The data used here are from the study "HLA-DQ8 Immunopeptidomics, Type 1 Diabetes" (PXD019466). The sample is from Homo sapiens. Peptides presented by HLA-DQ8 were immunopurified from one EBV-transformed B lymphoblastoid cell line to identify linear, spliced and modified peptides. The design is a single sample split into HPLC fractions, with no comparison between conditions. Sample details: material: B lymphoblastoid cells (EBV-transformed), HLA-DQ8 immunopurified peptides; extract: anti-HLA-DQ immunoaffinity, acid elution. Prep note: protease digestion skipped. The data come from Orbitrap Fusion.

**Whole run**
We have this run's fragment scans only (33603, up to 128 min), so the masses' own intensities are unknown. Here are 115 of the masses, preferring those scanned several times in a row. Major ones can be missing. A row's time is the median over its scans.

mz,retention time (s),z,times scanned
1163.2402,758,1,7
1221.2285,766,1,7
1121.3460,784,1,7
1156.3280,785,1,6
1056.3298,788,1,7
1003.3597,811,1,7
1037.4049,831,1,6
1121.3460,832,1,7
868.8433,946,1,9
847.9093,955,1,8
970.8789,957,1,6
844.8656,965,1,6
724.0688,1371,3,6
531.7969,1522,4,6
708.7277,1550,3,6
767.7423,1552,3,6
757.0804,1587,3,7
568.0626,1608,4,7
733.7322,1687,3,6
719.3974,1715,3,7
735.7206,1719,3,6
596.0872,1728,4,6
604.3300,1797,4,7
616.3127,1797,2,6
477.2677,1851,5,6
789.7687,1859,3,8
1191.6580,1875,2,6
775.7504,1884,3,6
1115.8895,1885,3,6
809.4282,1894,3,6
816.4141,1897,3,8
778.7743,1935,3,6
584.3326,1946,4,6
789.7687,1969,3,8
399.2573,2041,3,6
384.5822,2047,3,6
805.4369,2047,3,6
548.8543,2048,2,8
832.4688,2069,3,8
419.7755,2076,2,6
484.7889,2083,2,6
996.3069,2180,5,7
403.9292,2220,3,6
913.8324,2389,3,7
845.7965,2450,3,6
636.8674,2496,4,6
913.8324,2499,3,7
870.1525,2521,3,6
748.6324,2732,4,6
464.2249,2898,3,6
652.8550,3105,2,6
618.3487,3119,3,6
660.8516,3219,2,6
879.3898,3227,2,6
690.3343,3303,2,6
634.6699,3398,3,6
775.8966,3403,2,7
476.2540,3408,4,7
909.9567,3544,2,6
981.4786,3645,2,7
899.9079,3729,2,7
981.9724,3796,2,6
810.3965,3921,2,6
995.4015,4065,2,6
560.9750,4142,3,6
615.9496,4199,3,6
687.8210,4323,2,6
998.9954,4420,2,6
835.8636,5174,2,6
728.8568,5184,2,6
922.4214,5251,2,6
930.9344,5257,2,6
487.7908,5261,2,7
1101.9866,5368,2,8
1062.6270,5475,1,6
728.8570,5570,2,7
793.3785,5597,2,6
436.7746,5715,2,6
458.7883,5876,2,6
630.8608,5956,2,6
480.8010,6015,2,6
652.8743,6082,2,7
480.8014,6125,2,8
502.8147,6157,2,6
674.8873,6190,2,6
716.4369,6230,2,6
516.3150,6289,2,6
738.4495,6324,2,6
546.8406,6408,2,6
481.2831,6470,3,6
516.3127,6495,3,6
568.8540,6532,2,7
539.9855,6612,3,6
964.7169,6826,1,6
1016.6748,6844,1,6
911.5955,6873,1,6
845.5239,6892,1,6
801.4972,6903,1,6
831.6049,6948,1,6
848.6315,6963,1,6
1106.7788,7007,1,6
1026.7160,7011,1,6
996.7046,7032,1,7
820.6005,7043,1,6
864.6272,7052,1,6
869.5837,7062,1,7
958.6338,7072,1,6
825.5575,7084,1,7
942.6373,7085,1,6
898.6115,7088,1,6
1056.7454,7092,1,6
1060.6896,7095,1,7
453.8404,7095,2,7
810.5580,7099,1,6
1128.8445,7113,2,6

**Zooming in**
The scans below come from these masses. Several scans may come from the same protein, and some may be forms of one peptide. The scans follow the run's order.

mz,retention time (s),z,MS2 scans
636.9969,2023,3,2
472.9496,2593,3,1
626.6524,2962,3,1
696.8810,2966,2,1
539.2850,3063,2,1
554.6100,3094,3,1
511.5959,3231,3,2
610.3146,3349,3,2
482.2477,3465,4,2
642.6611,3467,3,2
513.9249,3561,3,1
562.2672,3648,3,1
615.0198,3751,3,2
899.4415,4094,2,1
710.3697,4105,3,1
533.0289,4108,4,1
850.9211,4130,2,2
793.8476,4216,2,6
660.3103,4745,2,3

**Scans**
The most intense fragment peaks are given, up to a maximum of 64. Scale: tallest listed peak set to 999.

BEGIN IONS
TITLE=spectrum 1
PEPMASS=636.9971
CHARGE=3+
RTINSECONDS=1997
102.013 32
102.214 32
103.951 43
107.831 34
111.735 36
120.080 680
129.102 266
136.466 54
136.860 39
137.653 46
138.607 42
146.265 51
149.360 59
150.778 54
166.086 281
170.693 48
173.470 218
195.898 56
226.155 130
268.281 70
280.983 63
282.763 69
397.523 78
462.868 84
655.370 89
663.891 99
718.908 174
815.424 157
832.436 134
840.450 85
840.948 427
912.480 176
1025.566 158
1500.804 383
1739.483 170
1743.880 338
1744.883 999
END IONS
Match: KPKATEEQLKTVM(+15.99)ENF
ID confidence: very likely, 90%
Alternatives: none found
Protein: Albumin (ALB, P02769, Bos taurus), a common contaminant
Identified fragments:
166.086,y1 +F
226.155,b2 +KP
655.370,b6
912.480,b8 +EQ
1025.566,b9 +L
1500.804,b13
815.424,b14 2+ +E
1743.880,b15 +N
120.080,imm. F

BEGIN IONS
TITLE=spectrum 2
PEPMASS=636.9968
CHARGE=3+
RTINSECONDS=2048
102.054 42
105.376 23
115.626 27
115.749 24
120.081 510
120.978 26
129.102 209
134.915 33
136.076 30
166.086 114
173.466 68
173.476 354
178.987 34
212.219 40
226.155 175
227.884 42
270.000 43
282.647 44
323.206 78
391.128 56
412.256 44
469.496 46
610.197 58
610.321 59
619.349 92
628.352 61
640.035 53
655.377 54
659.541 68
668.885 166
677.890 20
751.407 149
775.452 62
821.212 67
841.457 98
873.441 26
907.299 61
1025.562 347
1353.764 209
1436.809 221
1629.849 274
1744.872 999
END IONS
The same precursor as scan 1. Recurring here: that scan's b2, b6, b9 and y1.
Match: KPKATEEQLKTVM(+15.99)ENF
ID confidence: very likely, 90%
Alternatives: none found
Protein: Albumin (ALB, P02769, Bos taurus), a common contaminant
Identified fragments:
166.086,y1 +F
226.155,b2 +KP
655.377,b6
1025.562,b9 +EQL
1353.764,b12 +KTV
1629.849,b14 +M(+15.99)E
1436.809,b13-CH4SO
391.128,int. M(+15.99)EN
102.054,imm. E
120.081,imm. F

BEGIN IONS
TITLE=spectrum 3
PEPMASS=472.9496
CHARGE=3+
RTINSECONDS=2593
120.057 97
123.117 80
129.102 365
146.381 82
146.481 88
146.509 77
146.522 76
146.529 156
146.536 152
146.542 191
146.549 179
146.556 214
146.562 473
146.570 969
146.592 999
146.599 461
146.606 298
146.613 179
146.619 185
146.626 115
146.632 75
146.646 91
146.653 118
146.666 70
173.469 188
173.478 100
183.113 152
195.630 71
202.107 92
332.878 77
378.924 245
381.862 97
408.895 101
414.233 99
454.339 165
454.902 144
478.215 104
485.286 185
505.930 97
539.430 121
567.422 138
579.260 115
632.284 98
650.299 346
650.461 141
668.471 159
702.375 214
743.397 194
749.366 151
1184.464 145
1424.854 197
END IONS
Match: KLLVITVATKESD
ID confidence: very likely, 90%
Alternatives: none found
Protein: Procollagen-lysine,2-oxoglutarate 5-dioxygenase 2 (PLOD2, O00469)
Identified fragments:
478.215,y4
579.260,y5 +T
650.299,y6 +A
749.366,y7 +V
454.339,b4
567.422,b5 +I
668.471,b6 +T
632.284,y6-H2O
650.461,b6-H2O
539.430,a5

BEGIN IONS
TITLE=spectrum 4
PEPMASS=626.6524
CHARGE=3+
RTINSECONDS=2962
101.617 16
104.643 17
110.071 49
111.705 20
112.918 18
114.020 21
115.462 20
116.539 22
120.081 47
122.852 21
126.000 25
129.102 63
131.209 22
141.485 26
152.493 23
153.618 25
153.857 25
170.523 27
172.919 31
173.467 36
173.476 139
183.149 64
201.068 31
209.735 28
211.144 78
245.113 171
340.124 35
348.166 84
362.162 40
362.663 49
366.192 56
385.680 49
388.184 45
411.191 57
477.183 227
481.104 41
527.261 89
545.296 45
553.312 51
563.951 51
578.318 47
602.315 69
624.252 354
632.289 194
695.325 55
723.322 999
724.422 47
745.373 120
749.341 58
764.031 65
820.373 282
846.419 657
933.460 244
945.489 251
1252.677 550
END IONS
Match: DSHHFVPLVTLKDSGPE
ID confidence: near certain, 99%
Alternatives: none found
Protein: Tumor necrosis factor alpha-induced protein 3 (TNFAIP3, P21580)
Identified fragments:
245.113,y2 +PE
632.289,y6
745.373,y7 +L
846.419,y8 +T
945.489,y9 +V
578.318,y11 2+ +PL
340.124,b3 +DSH
477.183,b4 +H
624.252,b5 +F
723.322,b6 +V
362.162,b6 2+
820.373,b7 +P
933.460,b8 +L
695.325,a6
183.149,int. PL-CO
211.144,int. PL
388.184,int. KDSG
110.071,imm. H
120.081,imm. F

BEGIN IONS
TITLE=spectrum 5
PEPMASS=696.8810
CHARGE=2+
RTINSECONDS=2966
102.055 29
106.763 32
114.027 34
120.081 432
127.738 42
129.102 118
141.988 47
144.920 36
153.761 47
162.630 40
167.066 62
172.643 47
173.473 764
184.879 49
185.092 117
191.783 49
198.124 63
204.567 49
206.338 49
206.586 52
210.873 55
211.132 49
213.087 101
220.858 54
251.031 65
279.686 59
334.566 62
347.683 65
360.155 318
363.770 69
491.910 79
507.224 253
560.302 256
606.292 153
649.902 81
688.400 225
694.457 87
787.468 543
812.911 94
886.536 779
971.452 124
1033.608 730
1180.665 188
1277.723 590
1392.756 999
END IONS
Match: DPFFVVKGEVQK
ID confidence: near certain, 99%
Alternatives: none found
Protein: Syntaxin-6 (STX6, O43752)
Identified fragments:
560.302,y5
688.400,y6 +K
787.468,y7 +V
886.536,y8 +V
1033.608,y9 +F
1180.665,y10 +F
1277.723,y11 +P
213.087,b2 +DP
360.155,b3 +F
507.224,b4 +F
606.292,b5 +V
129.102,y1-H2O
185.092,a2
1392.756,prec
102.055,imm. E
120.081,imm. F

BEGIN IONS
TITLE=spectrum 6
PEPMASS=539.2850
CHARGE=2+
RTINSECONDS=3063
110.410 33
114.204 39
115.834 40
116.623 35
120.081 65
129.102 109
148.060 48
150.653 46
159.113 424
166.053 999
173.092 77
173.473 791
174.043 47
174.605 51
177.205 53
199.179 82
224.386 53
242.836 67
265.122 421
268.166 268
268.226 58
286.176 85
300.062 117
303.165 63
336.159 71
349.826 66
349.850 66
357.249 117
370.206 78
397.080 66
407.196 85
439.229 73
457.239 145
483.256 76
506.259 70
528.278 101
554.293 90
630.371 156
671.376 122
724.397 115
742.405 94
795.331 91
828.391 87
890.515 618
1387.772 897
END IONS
Match: ATLASGAVAAVM(+15.99)
ID confidence: near certain, 99%
Alternatives: none found
Protein: High affinity cationic amino acid transporter 1 (SLC7A1, P30825)
Identified fragments:
166.053,y1 +M(+15.99)
265.122,y2 +V
336.159,y3 +A
407.196,y4 +A
506.259,y5 +V
173.092,b2 +AT
286.176,b3 +L
671.376,b8
742.405,b9 +A
268.166,b3-H2O
483.256,b6-H2O
554.293,b7-H2O
724.397,b9-H2O

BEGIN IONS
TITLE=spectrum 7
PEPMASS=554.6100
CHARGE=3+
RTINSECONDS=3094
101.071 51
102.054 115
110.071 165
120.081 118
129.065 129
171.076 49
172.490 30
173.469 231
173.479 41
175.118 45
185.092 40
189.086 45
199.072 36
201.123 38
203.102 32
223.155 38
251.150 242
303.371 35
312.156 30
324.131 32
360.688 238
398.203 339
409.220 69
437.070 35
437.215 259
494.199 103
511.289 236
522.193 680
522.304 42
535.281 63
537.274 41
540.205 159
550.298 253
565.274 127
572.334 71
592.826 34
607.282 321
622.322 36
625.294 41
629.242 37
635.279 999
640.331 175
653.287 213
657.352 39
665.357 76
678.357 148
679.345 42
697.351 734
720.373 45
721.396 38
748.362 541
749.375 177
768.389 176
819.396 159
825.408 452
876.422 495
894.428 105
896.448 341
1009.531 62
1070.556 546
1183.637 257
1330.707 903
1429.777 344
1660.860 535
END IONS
Match: ESGEHIIAGAGELHLE
ID confidence: near certain, 99%
Alternatives: none found
Protein: Elongation factor 2 (EEF2, P13639)
Identified fragments:
398.203,y3 +HLE
511.289,y4 +L
640.331,y5 +E
697.351,y6 +G
768.389,y7 +A
825.408,y8 +G
896.448,y9 +A
1009.531,y10 +I
540.205,b5
653.287,b6 +I
894.428,b9 +IAG
622.322,y5-H2O
679.345,y6-H2O
199.072,b2-H2O
522.193,b5-H2O
635.279,b6-H2O
748.362,b7-H2O
819.396,b8-H2O
876.422,b9-H2O
102.054,a1
189.086,a2
625.294,a6
101.071,int. AG-CO
129.065,int. AG
223.155,int. HI-CO
251.150,int. HI
324.131,int. GEH
437.215,int. GEHI
110.071,imm. H

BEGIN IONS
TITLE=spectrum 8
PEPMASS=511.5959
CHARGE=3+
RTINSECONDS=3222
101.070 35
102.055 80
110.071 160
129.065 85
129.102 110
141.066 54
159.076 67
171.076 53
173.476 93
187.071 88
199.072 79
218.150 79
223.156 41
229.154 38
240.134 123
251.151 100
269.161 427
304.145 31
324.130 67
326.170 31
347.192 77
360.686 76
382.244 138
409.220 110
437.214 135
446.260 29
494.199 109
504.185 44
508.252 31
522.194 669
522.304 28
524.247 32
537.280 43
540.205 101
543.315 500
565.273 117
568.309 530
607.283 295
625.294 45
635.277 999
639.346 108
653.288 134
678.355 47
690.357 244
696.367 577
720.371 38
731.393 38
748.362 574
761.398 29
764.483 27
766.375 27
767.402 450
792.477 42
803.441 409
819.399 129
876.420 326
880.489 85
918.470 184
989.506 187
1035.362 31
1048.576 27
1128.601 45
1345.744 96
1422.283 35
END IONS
Against scan 7, this peptide measures about 129.04 Da lighter. Shared peaks include scan 7's b5 and b6. Shifted by that mass: scan 7's y3 to 269.161 (y2 here), y4 to 382.244 (y3 here), y6 to 568.309 (y5 here), y7 to 639.346 (y6 here), y8 to 696.367 (y7 here).
Match: ESGEHIIAGAGELHL
ID confidence: near certain, 99%
Alternatives: none found
Protein: Elongation factor 2 (EEF2, P13639)
Identified fragments:
269.161,y2 +HL
382.244,y3 +L
568.309,y5 +GE
639.346,y6 +A
696.367,y7 +G
767.402,y8 +A
880.489,y9 +I
540.205,b5
653.288,b6 +I
766.375,b7 +I
251.151,y2-H2O
678.355,y7-H2O
199.072,b2-H2O
522.194,b5-H2O
635.277,b6-H2O
748.362,b7-H2O
819.399,b8-H2O
876.420,b9-H2O
102.055,a1
625.294,a6
101.070,int. AG-CO
129.065,int. AG
159.076,int. GE-CO
187.071,int. GE
324.130,int. GEH
437.214,int. GEHI
110.071,imm. H

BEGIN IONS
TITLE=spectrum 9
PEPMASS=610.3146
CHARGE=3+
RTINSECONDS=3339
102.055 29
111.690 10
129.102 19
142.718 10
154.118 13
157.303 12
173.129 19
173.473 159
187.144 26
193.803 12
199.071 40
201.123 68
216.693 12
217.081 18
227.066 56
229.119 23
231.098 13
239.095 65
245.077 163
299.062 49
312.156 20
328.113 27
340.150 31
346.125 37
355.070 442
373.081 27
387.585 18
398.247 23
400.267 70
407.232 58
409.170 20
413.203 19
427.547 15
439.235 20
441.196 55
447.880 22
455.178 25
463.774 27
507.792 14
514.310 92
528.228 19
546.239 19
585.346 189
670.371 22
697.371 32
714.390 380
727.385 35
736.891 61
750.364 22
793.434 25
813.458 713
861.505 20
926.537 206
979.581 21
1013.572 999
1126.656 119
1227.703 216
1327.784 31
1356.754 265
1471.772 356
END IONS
Match: EDLDETISIVEANPRK
ID confidence: near certain, 99%
Alternatives: none found
Protein: Syntaxin-6 (STX6, O43752)
Identified fragments:
400.267,y3 +PRK
514.310,y4 +N
585.346,y5 +A
714.390,y6 +E
813.458,y7 +V
407.232,y7 2+
926.537,y8 +I
463.774,y8 2+
1013.572,y9 +S
1126.656,y10 +I
1227.703,y11 +T
1356.754,y12 +E
1471.772,y13 +D
245.077,b2 +ED
129.102,y1-H2O
727.385,y13-H2O 2+
227.066,b2-H2O
340.150,b3-H2O
455.178,b4-H2O
102.055,a1
217.081,a2
173.129,int. IS-CO
201.123,int. IS
229.119,int. DL
231.098,int. ET
328.113,int. DET-H2O
346.125,int. DET

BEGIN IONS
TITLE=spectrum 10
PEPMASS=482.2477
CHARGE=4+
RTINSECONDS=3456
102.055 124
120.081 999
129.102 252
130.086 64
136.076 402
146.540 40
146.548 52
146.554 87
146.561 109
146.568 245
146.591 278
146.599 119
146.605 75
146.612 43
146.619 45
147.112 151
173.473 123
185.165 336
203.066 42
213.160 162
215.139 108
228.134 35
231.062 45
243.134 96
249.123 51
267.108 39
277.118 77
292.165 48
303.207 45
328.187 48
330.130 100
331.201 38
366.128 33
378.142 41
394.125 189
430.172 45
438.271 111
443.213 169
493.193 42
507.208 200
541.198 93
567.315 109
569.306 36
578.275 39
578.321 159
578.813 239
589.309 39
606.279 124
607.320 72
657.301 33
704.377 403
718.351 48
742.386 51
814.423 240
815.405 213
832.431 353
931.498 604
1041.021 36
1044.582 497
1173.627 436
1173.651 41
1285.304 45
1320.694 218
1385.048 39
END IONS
Match: LVDDYFELVQHEYKK
ID confidence: near certain, 99%
Alternatives: none found
Protein: Tumor necrosis factor alpha-induced protein 3 (TNFAIP3, P21580)
Identified fragments:
147.112,y1 +K
438.271,y3 +YK
567.315,y4 +E
704.377,y5 +H
832.431,y6 +Q
931.498,y7 +V
1044.582,y8 +L
1173.627,y9 +E
1320.694,y10 +F
742.386,y11 2+ +Y
213.160,b2 +LV
328.187,b3 +D
443.213,b4 +D
606.279,b5 +Y
129.102,y1-H2O
130.086,y1-NH3
814.423,y6-H2O
815.405,y6-NH3
185.165,a2
203.066,int. DD-CO
215.139,int. EL-CO
228.134,int. VQ
231.062,int. DD
243.134,int. EL
249.123,int. FE-CO
267.108,int. HE
277.118,int. FE
292.165,int. YK
330.130,int. VDD
394.125,int. DDY
430.172,int. HEY
493.193,int. VDDY
102.055,imm. E
120.081,imm. F
136.076,imm. Y

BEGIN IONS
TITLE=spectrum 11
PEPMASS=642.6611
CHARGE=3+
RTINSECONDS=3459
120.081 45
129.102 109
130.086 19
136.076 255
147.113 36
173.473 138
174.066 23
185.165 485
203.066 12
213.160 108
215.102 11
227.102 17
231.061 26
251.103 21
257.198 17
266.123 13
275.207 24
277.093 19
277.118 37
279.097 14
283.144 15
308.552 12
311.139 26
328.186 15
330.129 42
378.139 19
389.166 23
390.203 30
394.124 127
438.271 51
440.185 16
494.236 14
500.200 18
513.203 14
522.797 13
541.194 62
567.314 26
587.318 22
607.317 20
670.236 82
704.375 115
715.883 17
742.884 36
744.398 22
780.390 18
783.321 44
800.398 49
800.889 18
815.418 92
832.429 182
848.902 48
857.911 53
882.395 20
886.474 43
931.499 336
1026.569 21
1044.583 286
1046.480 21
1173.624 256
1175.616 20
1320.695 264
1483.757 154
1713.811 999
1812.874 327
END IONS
The same neutral mass as scan 10, at another charge and at about the same time. The peaks in common include scan 10's y3, y4, y5, y6, y7, y8, y9 and y10.
Match: LVDDYFELVQHEYKK
ID confidence: near certain, 99%
Alternatives: none found
Protein: Tumor necrosis factor alpha-induced protein 3 (TNFAIP3, P21580)
Identified fragments:
147.113,y1 +K
275.207,y2 +K
438.271,y3 +Y
567.314,y4 +E
704.375,y5 +H
832.429,y6 +Q
931.499,y7 +V
1044.583,y8 +L
522.797,y8 2+
1173.624,y9 +E
587.318,y9 2+
1320.695,y10 +F
1483.757,y11 +Y
1713.811,y13 +DD
1812.874,y14 +V
213.160,b2 +LV
328.186,b3 +D
882.395,b7
129.102,y1-H2O
130.086,y1-NH3
257.198,y2-H2O
1026.569,y8-H2O
848.902,y13-NH3 2+
185.165,a2
203.066,int. DD-CO
215.102,int. VD
231.061,int. DD
251.103,int. DY-CO
266.123,int. QH
277.118,int. FE
279.097,int. DY
283.144,int. YF-CO
311.139,int. YF
330.129,int. VDD
390.203,int. FEL
394.124,int. DDY
494.236,int. VQHE
541.194,int. DDYF
120.081,imm. F
136.076,imm. Y

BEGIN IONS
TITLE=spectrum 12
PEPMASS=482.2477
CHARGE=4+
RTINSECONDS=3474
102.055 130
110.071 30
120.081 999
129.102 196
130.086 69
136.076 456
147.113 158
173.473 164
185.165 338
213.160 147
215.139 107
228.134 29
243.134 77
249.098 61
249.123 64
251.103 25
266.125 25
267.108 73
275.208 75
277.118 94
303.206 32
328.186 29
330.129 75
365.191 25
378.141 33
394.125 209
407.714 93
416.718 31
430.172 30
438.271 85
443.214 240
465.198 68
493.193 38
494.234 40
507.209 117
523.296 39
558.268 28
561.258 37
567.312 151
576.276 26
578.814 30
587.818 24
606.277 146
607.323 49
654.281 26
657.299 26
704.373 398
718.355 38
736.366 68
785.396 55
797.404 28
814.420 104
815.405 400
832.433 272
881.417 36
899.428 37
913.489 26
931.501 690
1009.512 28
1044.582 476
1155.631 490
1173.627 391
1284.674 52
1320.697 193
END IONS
The same precursor as scan 10 and at about the same time. Recurring here: that scan's y3, y4, y5, y6, y7, y8, y9 and y10.
Match: LVDDYFELVQHEYKK
ID confidence: near certain, 99%
Alternatives: none found
Protein: Tumor necrosis factor alpha-induced protein 3 (TNFAIP3, P21580)
Identified fragments:
147.113,y1 +K
275.208,y2 +K
438.271,y3 +Y
567.312,y4 +E
704.373,y5 +H
832.433,y6 +Q
416.718,y6 2+
931.501,y7 +V
1044.582,y8 +L
1173.627,y9 +E
1320.697,y10 +F
213.160,b2 +LV
328.186,b3 +D
443.214,b4 +D
606.277,b5 +Y
129.102,y1-H2O
130.086,y1-NH3
814.420,y6-H2O
815.405,y6-NH3
407.714,y6-H2O 2+
913.489,y7-H2O
185.165,a2
215.139,int. EL-CO
228.134,int. VQ
243.134,int. EL
249.098,int. HE-H2O
249.123,int. FE-CO
266.125,int. QH
267.108,int. HE
277.118,int. FE
330.129,int. VDD
365.191,int. VQH
394.125,int. DDY
430.172,int. HEY
493.193,int. VDDY
494.234,int. VQHE
558.268,int. HEYK
102.055,imm. E
110.071,imm. H
120.081,imm. F
136.076,imm. Y

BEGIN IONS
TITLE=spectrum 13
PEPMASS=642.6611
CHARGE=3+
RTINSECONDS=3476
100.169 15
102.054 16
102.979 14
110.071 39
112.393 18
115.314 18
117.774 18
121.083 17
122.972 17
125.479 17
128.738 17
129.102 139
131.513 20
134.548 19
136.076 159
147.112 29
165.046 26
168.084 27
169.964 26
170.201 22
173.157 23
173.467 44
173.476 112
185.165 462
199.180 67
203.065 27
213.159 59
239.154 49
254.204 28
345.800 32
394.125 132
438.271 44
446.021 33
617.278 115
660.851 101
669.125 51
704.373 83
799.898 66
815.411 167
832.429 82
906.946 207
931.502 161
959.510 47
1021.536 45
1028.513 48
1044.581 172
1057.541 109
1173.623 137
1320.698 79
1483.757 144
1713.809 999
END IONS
The same precursor as scan 11 and at about the same time. Recurring here: that scan's y5, y6, y7, y8, y9, y10, y11 and y13.
Match: LVDDYFELVQHEYKK
ID confidence: near certain, 99%
Alternatives: none found
Protein: Tumor necrosis factor alpha-induced protein 3 (TNFAIP3, P21580)
Identified fragments:
147.112,y1 +K
438.271,y3 +YK
704.373,y5 +HE
832.429,y6 +Q
931.502,y7 +V
1044.581,y8 +L
1173.623,y9 +E
1320.698,y10 +F
660.851,y10 2+
1483.757,y11 +Y
799.898,y12 2+ +D
1713.809,y13 +D
906.946,y14 2+ +V
213.159,b2 +LV
129.102,y1-H2O
815.411,y6-NH3
185.165,a2
394.125,int. DDY
102.054,imm. E
110.071,imm. H
136.076,imm. Y

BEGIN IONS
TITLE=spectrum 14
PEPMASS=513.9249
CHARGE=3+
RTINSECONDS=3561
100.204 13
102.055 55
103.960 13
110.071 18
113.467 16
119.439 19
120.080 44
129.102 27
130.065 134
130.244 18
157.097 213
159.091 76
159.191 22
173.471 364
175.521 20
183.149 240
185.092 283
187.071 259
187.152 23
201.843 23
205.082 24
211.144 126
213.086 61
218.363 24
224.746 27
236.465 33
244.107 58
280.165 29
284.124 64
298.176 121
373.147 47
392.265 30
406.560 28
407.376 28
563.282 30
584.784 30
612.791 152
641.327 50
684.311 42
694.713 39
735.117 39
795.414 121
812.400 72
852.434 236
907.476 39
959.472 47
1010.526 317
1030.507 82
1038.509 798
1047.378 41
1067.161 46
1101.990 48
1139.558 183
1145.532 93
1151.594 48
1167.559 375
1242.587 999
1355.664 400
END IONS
Match: SPLPDAFKHVGWEG
ID confidence: near certain, 99%
Alternatives: none found
Protein: High affinity cationic amino acid transporter 1 (SLC7A1, P30825)
Identified fragments:
205.082,y2 +EG
684.311,y6
812.400,y7 +K
959.472,y8 +F
1030.507,y9 +A
1145.532,y10 +D
1242.587,y11 +P
1355.664,y12 +L
185.092,b2 +SP
298.176,b3 +L
187.071,y2-H2O
373.147,y3-H2O
612.791,y11-H2O 2+
280.165,b3-H2O
563.282,b6-H2O
157.097,a2
183.149,int. PL-CO
211.144,int. PL
213.086,int. PD
244.107,int. GW
284.124,int. PDA
641.327,int. PLPDAF
102.055,imm. E
110.071,imm. H
120.080,imm. F
159.091,imm. W

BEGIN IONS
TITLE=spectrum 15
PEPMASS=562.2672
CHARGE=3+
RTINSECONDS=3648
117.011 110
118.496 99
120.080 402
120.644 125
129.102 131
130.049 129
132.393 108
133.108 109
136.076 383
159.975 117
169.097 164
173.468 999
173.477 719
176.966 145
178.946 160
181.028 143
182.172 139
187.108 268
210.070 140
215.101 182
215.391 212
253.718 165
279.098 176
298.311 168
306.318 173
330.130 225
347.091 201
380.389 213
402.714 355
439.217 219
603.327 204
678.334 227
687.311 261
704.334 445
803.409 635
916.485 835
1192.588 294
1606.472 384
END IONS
Match: VDDYFELVQHEYK
ID confidence: near certain, 99%
Alternatives: none found
Protein: Tumor necrosis factor alpha-induced protein 3 (TNFAIP3, P21580)
Identified fragments:
439.217,y3 +EYK
704.334,y5 +QH
803.409,y6 +V
916.485,y7 +L
1192.588,y9 +FE
678.334,y10 2+ +Y
215.101,b2 +VD
330.130,b3 +D
129.102,y1-H2O
687.311,y5-NH3
187.108,a2
279.098,int. DY
120.080,imm. F
136.076,imm. Y

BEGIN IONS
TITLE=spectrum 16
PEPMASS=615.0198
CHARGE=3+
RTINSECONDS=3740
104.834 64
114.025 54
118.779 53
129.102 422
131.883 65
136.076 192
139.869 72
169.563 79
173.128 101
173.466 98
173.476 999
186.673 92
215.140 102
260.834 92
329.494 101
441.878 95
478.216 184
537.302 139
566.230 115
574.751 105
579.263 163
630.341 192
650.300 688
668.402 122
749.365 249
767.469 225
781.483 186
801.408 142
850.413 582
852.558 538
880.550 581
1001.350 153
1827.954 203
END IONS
Compared with scan 3, this peptide measures about 426.21 Da heavier. The peaks in common include scan 3's y4, y5, y6 and y7. Shifted by that mass: scan 3's b4 to 880.550 (b8 here).
Match: IPTDKLLVITVATKESD
ID confidence: near certain, 99%
Alternatives: none found
Protein: Procollagen-lysine,2-oxoglutarate 5-dioxygenase 2 (PLOD2, O00469)
Identified fragments:
478.216,y4
579.263,y5 +T
650.300,y6 +A
749.365,y7 +V
850.413,y8 +T
668.402,b6
781.483,b7 +L
880.550,b8 +V
537.302,b5-H2O
852.558,a8

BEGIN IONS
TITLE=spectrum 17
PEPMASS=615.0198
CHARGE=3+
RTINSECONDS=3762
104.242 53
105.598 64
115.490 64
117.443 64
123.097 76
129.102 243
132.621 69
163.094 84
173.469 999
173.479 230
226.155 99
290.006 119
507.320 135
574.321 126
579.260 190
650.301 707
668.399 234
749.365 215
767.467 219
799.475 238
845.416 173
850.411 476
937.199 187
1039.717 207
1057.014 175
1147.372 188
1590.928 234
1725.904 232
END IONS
The same precursor as scan 16 and at about the same time. Recurring here: that scan's b6, y5, y6, y7 and y8.
Match: IPTDKLLVITVATKESD
ID confidence: very likely, 90%
Alternatives: none found
Protein: Procollagen-lysine,2-oxoglutarate 5-dioxygenase 2 (PLOD2, O00469)
Identified fragments:
579.260,y5
650.301,y6 +A
749.365,y7 +V
850.411,y8 +T
668.399,b6

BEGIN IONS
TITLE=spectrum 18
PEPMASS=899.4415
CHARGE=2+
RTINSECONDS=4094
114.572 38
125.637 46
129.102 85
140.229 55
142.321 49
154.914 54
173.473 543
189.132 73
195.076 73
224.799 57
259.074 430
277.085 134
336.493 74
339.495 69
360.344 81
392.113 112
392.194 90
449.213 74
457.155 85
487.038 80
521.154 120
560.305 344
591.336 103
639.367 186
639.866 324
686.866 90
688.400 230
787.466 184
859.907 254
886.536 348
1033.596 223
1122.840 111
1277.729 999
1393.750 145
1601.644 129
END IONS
Against scan 5, this peptide measures about 405.12 Da heavier. Recurring here: scan 5's y5, y6, y7, y8, y9 and y11.
Match: (+42.01)-SM(+15.99)EDPFFVVKGEVQK
ID confidence: near certain, 99%
Alternatives: none found
Protein: Syntaxin-6 (STX6, O43752)
Identified fragments:
560.305,y5
688.400,y6 +K
787.466,y7 +V
886.536,y8 +V
1033.596,y9 +F
1277.729,y11 +PF
639.367,y11 2+
277.085,b2 +(+42.01)-SM(+15.99)
521.154,b4 +ED
129.102,y1-H2O
259.074,b2-H2O
457.155,b4-CH4SO
392.113,int. M(+15.99)ED
392.194,int. PFF

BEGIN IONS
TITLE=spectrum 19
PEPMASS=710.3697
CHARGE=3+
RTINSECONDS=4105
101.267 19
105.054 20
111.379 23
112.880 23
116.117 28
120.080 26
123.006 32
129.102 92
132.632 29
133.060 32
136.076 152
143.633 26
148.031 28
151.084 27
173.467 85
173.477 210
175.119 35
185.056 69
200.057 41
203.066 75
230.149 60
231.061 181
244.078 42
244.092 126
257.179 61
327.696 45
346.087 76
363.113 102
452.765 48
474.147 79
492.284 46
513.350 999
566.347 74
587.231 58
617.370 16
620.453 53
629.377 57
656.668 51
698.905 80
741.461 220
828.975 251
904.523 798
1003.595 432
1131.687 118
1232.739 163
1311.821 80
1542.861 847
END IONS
Match: DDDQLFYTKVYIDPLKR
ID confidence: near certain, 99%
Alternatives: none found
Protein: Procollagen-lysine,2-oxoglutarate 5-dioxygenase 2 (PLOD2, O00469)
Identified fragments:
175.119,y1 +R
513.350,y4 +PLK
257.179,y4 2+
741.461,y6 +ID
904.523,y7 +Y
452.765,y7 2+
1003.595,y8 +V
1131.687,y9 +K
566.347,y9 2+
1232.739,y10 +T
1542.861,y12 +FY
231.061,b2 +DD
346.087,b3 +D
474.147,b4 +Q
587.231,b5 +L
203.066,a2
230.149,int. TK
244.092,int. DQ
492.284,int. YTKV
120.080,imm. F
136.076,imm. Y

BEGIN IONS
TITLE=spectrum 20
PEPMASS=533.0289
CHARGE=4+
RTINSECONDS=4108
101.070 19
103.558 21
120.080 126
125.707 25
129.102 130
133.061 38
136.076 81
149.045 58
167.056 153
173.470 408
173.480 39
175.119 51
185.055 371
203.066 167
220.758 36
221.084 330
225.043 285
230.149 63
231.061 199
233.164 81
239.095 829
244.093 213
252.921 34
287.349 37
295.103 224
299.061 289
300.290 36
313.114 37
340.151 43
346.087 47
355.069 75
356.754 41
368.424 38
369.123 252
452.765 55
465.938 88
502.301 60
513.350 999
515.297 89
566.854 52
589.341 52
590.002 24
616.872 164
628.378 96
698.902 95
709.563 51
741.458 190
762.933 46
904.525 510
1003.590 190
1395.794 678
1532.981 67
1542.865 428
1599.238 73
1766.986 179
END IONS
The same neutral mass as scan 19, in a different charge state and at about the same time. Recurring here: scan 19's b3, y1, y4, y6, y7, y7 2+, y8 and y12.
Match: DDDQLFYTKVYIDPLKR
ID confidence: near certain, 99%
Alternatives: none found
Protein: Procollagen-lysine,2-oxoglutarate 5-dioxygenase 2 (PLOD2, O00469)
Identified fragments:
175.119,y1 +R
513.350,y4 +PLK
628.378,y5 +D
741.458,y6 +I
904.525,y7 +Y
452.765,y7 2+
1003.590,y8 +V
502.301,y8 2+
616.872,y10 2+ +TK
1395.794,y11 +Y
465.938,y11 3+
1542.865,y12 +F
231.061,b2 +DD
346.087,b3 +D
762.933,y12-H2O 2+
1766.986,y14-NH3
203.066,a2
230.149,int. TK
244.093,int. DQ
101.070,imm. Q
120.080,imm. F
136.076,imm. Y

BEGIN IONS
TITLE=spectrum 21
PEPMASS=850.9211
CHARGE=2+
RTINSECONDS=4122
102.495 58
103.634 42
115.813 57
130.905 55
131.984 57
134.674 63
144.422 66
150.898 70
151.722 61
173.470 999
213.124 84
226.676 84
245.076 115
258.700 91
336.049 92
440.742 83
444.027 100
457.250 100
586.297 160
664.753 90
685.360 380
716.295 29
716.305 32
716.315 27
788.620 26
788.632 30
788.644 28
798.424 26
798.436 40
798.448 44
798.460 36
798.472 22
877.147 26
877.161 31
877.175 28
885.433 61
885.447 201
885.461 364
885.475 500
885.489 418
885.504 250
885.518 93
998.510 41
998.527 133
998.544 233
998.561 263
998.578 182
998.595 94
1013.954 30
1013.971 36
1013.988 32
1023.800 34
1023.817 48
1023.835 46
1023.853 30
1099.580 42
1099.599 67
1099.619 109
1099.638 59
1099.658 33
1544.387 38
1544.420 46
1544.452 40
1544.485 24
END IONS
Relative to scan 9, the neutral mass is about 128.09 Da lighter. Recurring here: that scan's b2. Moved by the same mass: scan 9's y5 to 457.250 (y4 here), y6 to 586.297 (y5 here), y7 to 685.360 (y6 here), y8 to 798.448 (y7 here), y9 to 885.475 (y8 here).
Match: EDLDETISIVEANPR
ID confidence: near certain, 99%
Alternatives: none found
Protein: Syntaxin-6 (STX6, O43752)
Identified fragments:
457.250,y4
586.297,y5 +E
685.360,y6 +V
798.448,y7 +I
885.475,y8 +S
998.561,y9 +I
1099.619,y10 +T
245.076,b2 +ED

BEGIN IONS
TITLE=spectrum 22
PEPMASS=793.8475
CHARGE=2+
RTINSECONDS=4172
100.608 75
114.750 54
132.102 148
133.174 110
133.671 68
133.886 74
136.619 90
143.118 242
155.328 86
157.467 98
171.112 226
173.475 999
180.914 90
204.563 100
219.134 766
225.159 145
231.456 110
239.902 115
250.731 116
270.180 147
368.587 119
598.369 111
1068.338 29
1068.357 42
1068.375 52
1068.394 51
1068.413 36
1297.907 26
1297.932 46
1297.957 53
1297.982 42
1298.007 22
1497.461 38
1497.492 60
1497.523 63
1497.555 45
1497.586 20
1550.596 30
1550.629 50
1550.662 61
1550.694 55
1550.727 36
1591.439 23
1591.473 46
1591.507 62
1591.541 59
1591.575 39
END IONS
Match: GLVMSDDGEFWMSL
ID confidence: likely, 70%
Alternatives: none found
Protein: Calpain-6 (CAPN6, Q9Y6Q1), if the peptide is right
Identified fragments:
132.102,y1 +L
219.134,y2 +S
171.112,b2 +GL
270.180,b3 +V
143.118,a2

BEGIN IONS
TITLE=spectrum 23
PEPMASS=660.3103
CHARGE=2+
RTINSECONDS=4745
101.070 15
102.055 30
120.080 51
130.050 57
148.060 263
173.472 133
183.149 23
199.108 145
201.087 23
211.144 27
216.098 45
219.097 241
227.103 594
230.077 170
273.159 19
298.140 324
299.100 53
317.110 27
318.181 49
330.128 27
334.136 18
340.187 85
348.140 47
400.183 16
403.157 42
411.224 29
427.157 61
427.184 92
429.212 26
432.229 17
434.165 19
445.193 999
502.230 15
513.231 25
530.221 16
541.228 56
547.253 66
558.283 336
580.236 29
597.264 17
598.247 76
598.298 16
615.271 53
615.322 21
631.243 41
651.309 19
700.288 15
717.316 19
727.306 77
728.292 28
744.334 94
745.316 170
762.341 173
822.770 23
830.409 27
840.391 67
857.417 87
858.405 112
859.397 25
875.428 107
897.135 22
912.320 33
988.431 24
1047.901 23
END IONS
Match: NDSQLGFLPEAE
ID confidence: near certain, 99%
Alternatives: none found
Protein: High affinity cationic amino acid transporter 1 (SLC7A1, P30825)
Identified fragments:
148.060,y1 +E
219.097,y2 +A
348.140,y3 +E
445.193,y4 +P
230.077,b2 +ND
317.110,b3 +S
615.271,b6 +QLG
762.341,b7 +F
875.428,b8 +L
130.050,y1-H2O
201.087,y2-H2O
330.128,y3-H2O
427.184,y4-H2O
299.100,b3-H2O
427.157,b4-H2O
541.228,b5-NH3
597.264,b6-H2O
598.247,b6-NH3
744.334,b7-H2O
745.316,b7-NH3
857.417,b8-H2O
858.405,b8-NH3
651.309,prec-H2O 2+
183.149,int. LP-CO
199.108,int. PE-CO
211.144,int. LP
216.098,int. SQ
227.103,int. PE
298.140,int. PEA
318.181,int. LGF
340.187,int. LPE
411.224,int. LPEA
101.070,imm. Q
102.055,imm. E
120.080,imm. F

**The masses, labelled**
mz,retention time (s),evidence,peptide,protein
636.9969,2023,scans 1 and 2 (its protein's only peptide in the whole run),KPKATEEQLKTVM(+15.99)ENF,"ALB of Bos taurus, a contaminant (rests on one peptide)"
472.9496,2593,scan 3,KLLVITVATKESD,PLOD2
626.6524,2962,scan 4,DSHHFVPLVTLKDSGPE,TNFAIP3
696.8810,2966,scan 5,DPFFVVKGEVQK,STX6
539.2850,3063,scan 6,ATLASGAVAAVM(+15.99),SLC7A1
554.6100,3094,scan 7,ESGEHIIAGAGELHLE,EEF2
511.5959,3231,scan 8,ESGEHIIAGAGELHL,EEF2
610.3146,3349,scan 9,EDLDETISIVEANPRK,STX6
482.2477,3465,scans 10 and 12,LVDDYFELVQHEYKK,TNFAIP3
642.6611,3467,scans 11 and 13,LVDDYFELVQHEYKK,TNFAIP3
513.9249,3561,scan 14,SPLPDAFKHVGWEG,SLC7A1
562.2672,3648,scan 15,VDDYFELVQHEYK,TNFAIP3
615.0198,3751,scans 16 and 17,IPTDKLLVITVATKESD,PLOD2
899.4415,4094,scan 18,(+42.01)-SM(+15.99)EDPFFVVKGEVQK,STX6
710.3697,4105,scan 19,DDDQLFYTKVYIDPLKR,PLOD2
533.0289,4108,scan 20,DDDQLFYTKVYIDPLKR,PLOD2
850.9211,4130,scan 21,EDLDETISIVEANPR,STX6
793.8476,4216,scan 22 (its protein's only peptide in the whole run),GLVMSDDGEFWMSL (uncertain),"CAPN6, if the peptide is right (rests on one peptide)"
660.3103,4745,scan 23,NDSQLGFLPEAE,SLC7A1

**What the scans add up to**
- Scans 3, 16, 17, 19 and 20: 3 peptides of Procollagen-lysine,2-oxoglutarate 5-dioxygenase 2 (PLOD2, O00469). These scans cover residues 34-50 and 189-205 of its 737 residues.
- Scans 4, 10, 11, 12, 13 and 15: 3 peptides of Tumor necrosis factor alpha-induced protein 3 (TNFAIP3, P21580). These scans cover residues 253-269 and 341-355 of its 790 residues.
- Scans 5, 9, 18 and 21: 4 peptides of Syntaxin-6 (STX6, O43752). These scans cover residues 2-16 and 62-77 of its 255 residues.
- Scans 6, 14 and 23: 3 peptides of High affinity cationic amino acid transporter 1 (SLC7A1, P30825). These scans cover residues 321-334, 388-399 and 462-473 of its 629 residues.
- Scans 7 and 8: 2 peptides of Elongation factor 2 (EEF2, P13639). These scans cover residues 540-555 of its 858 residues.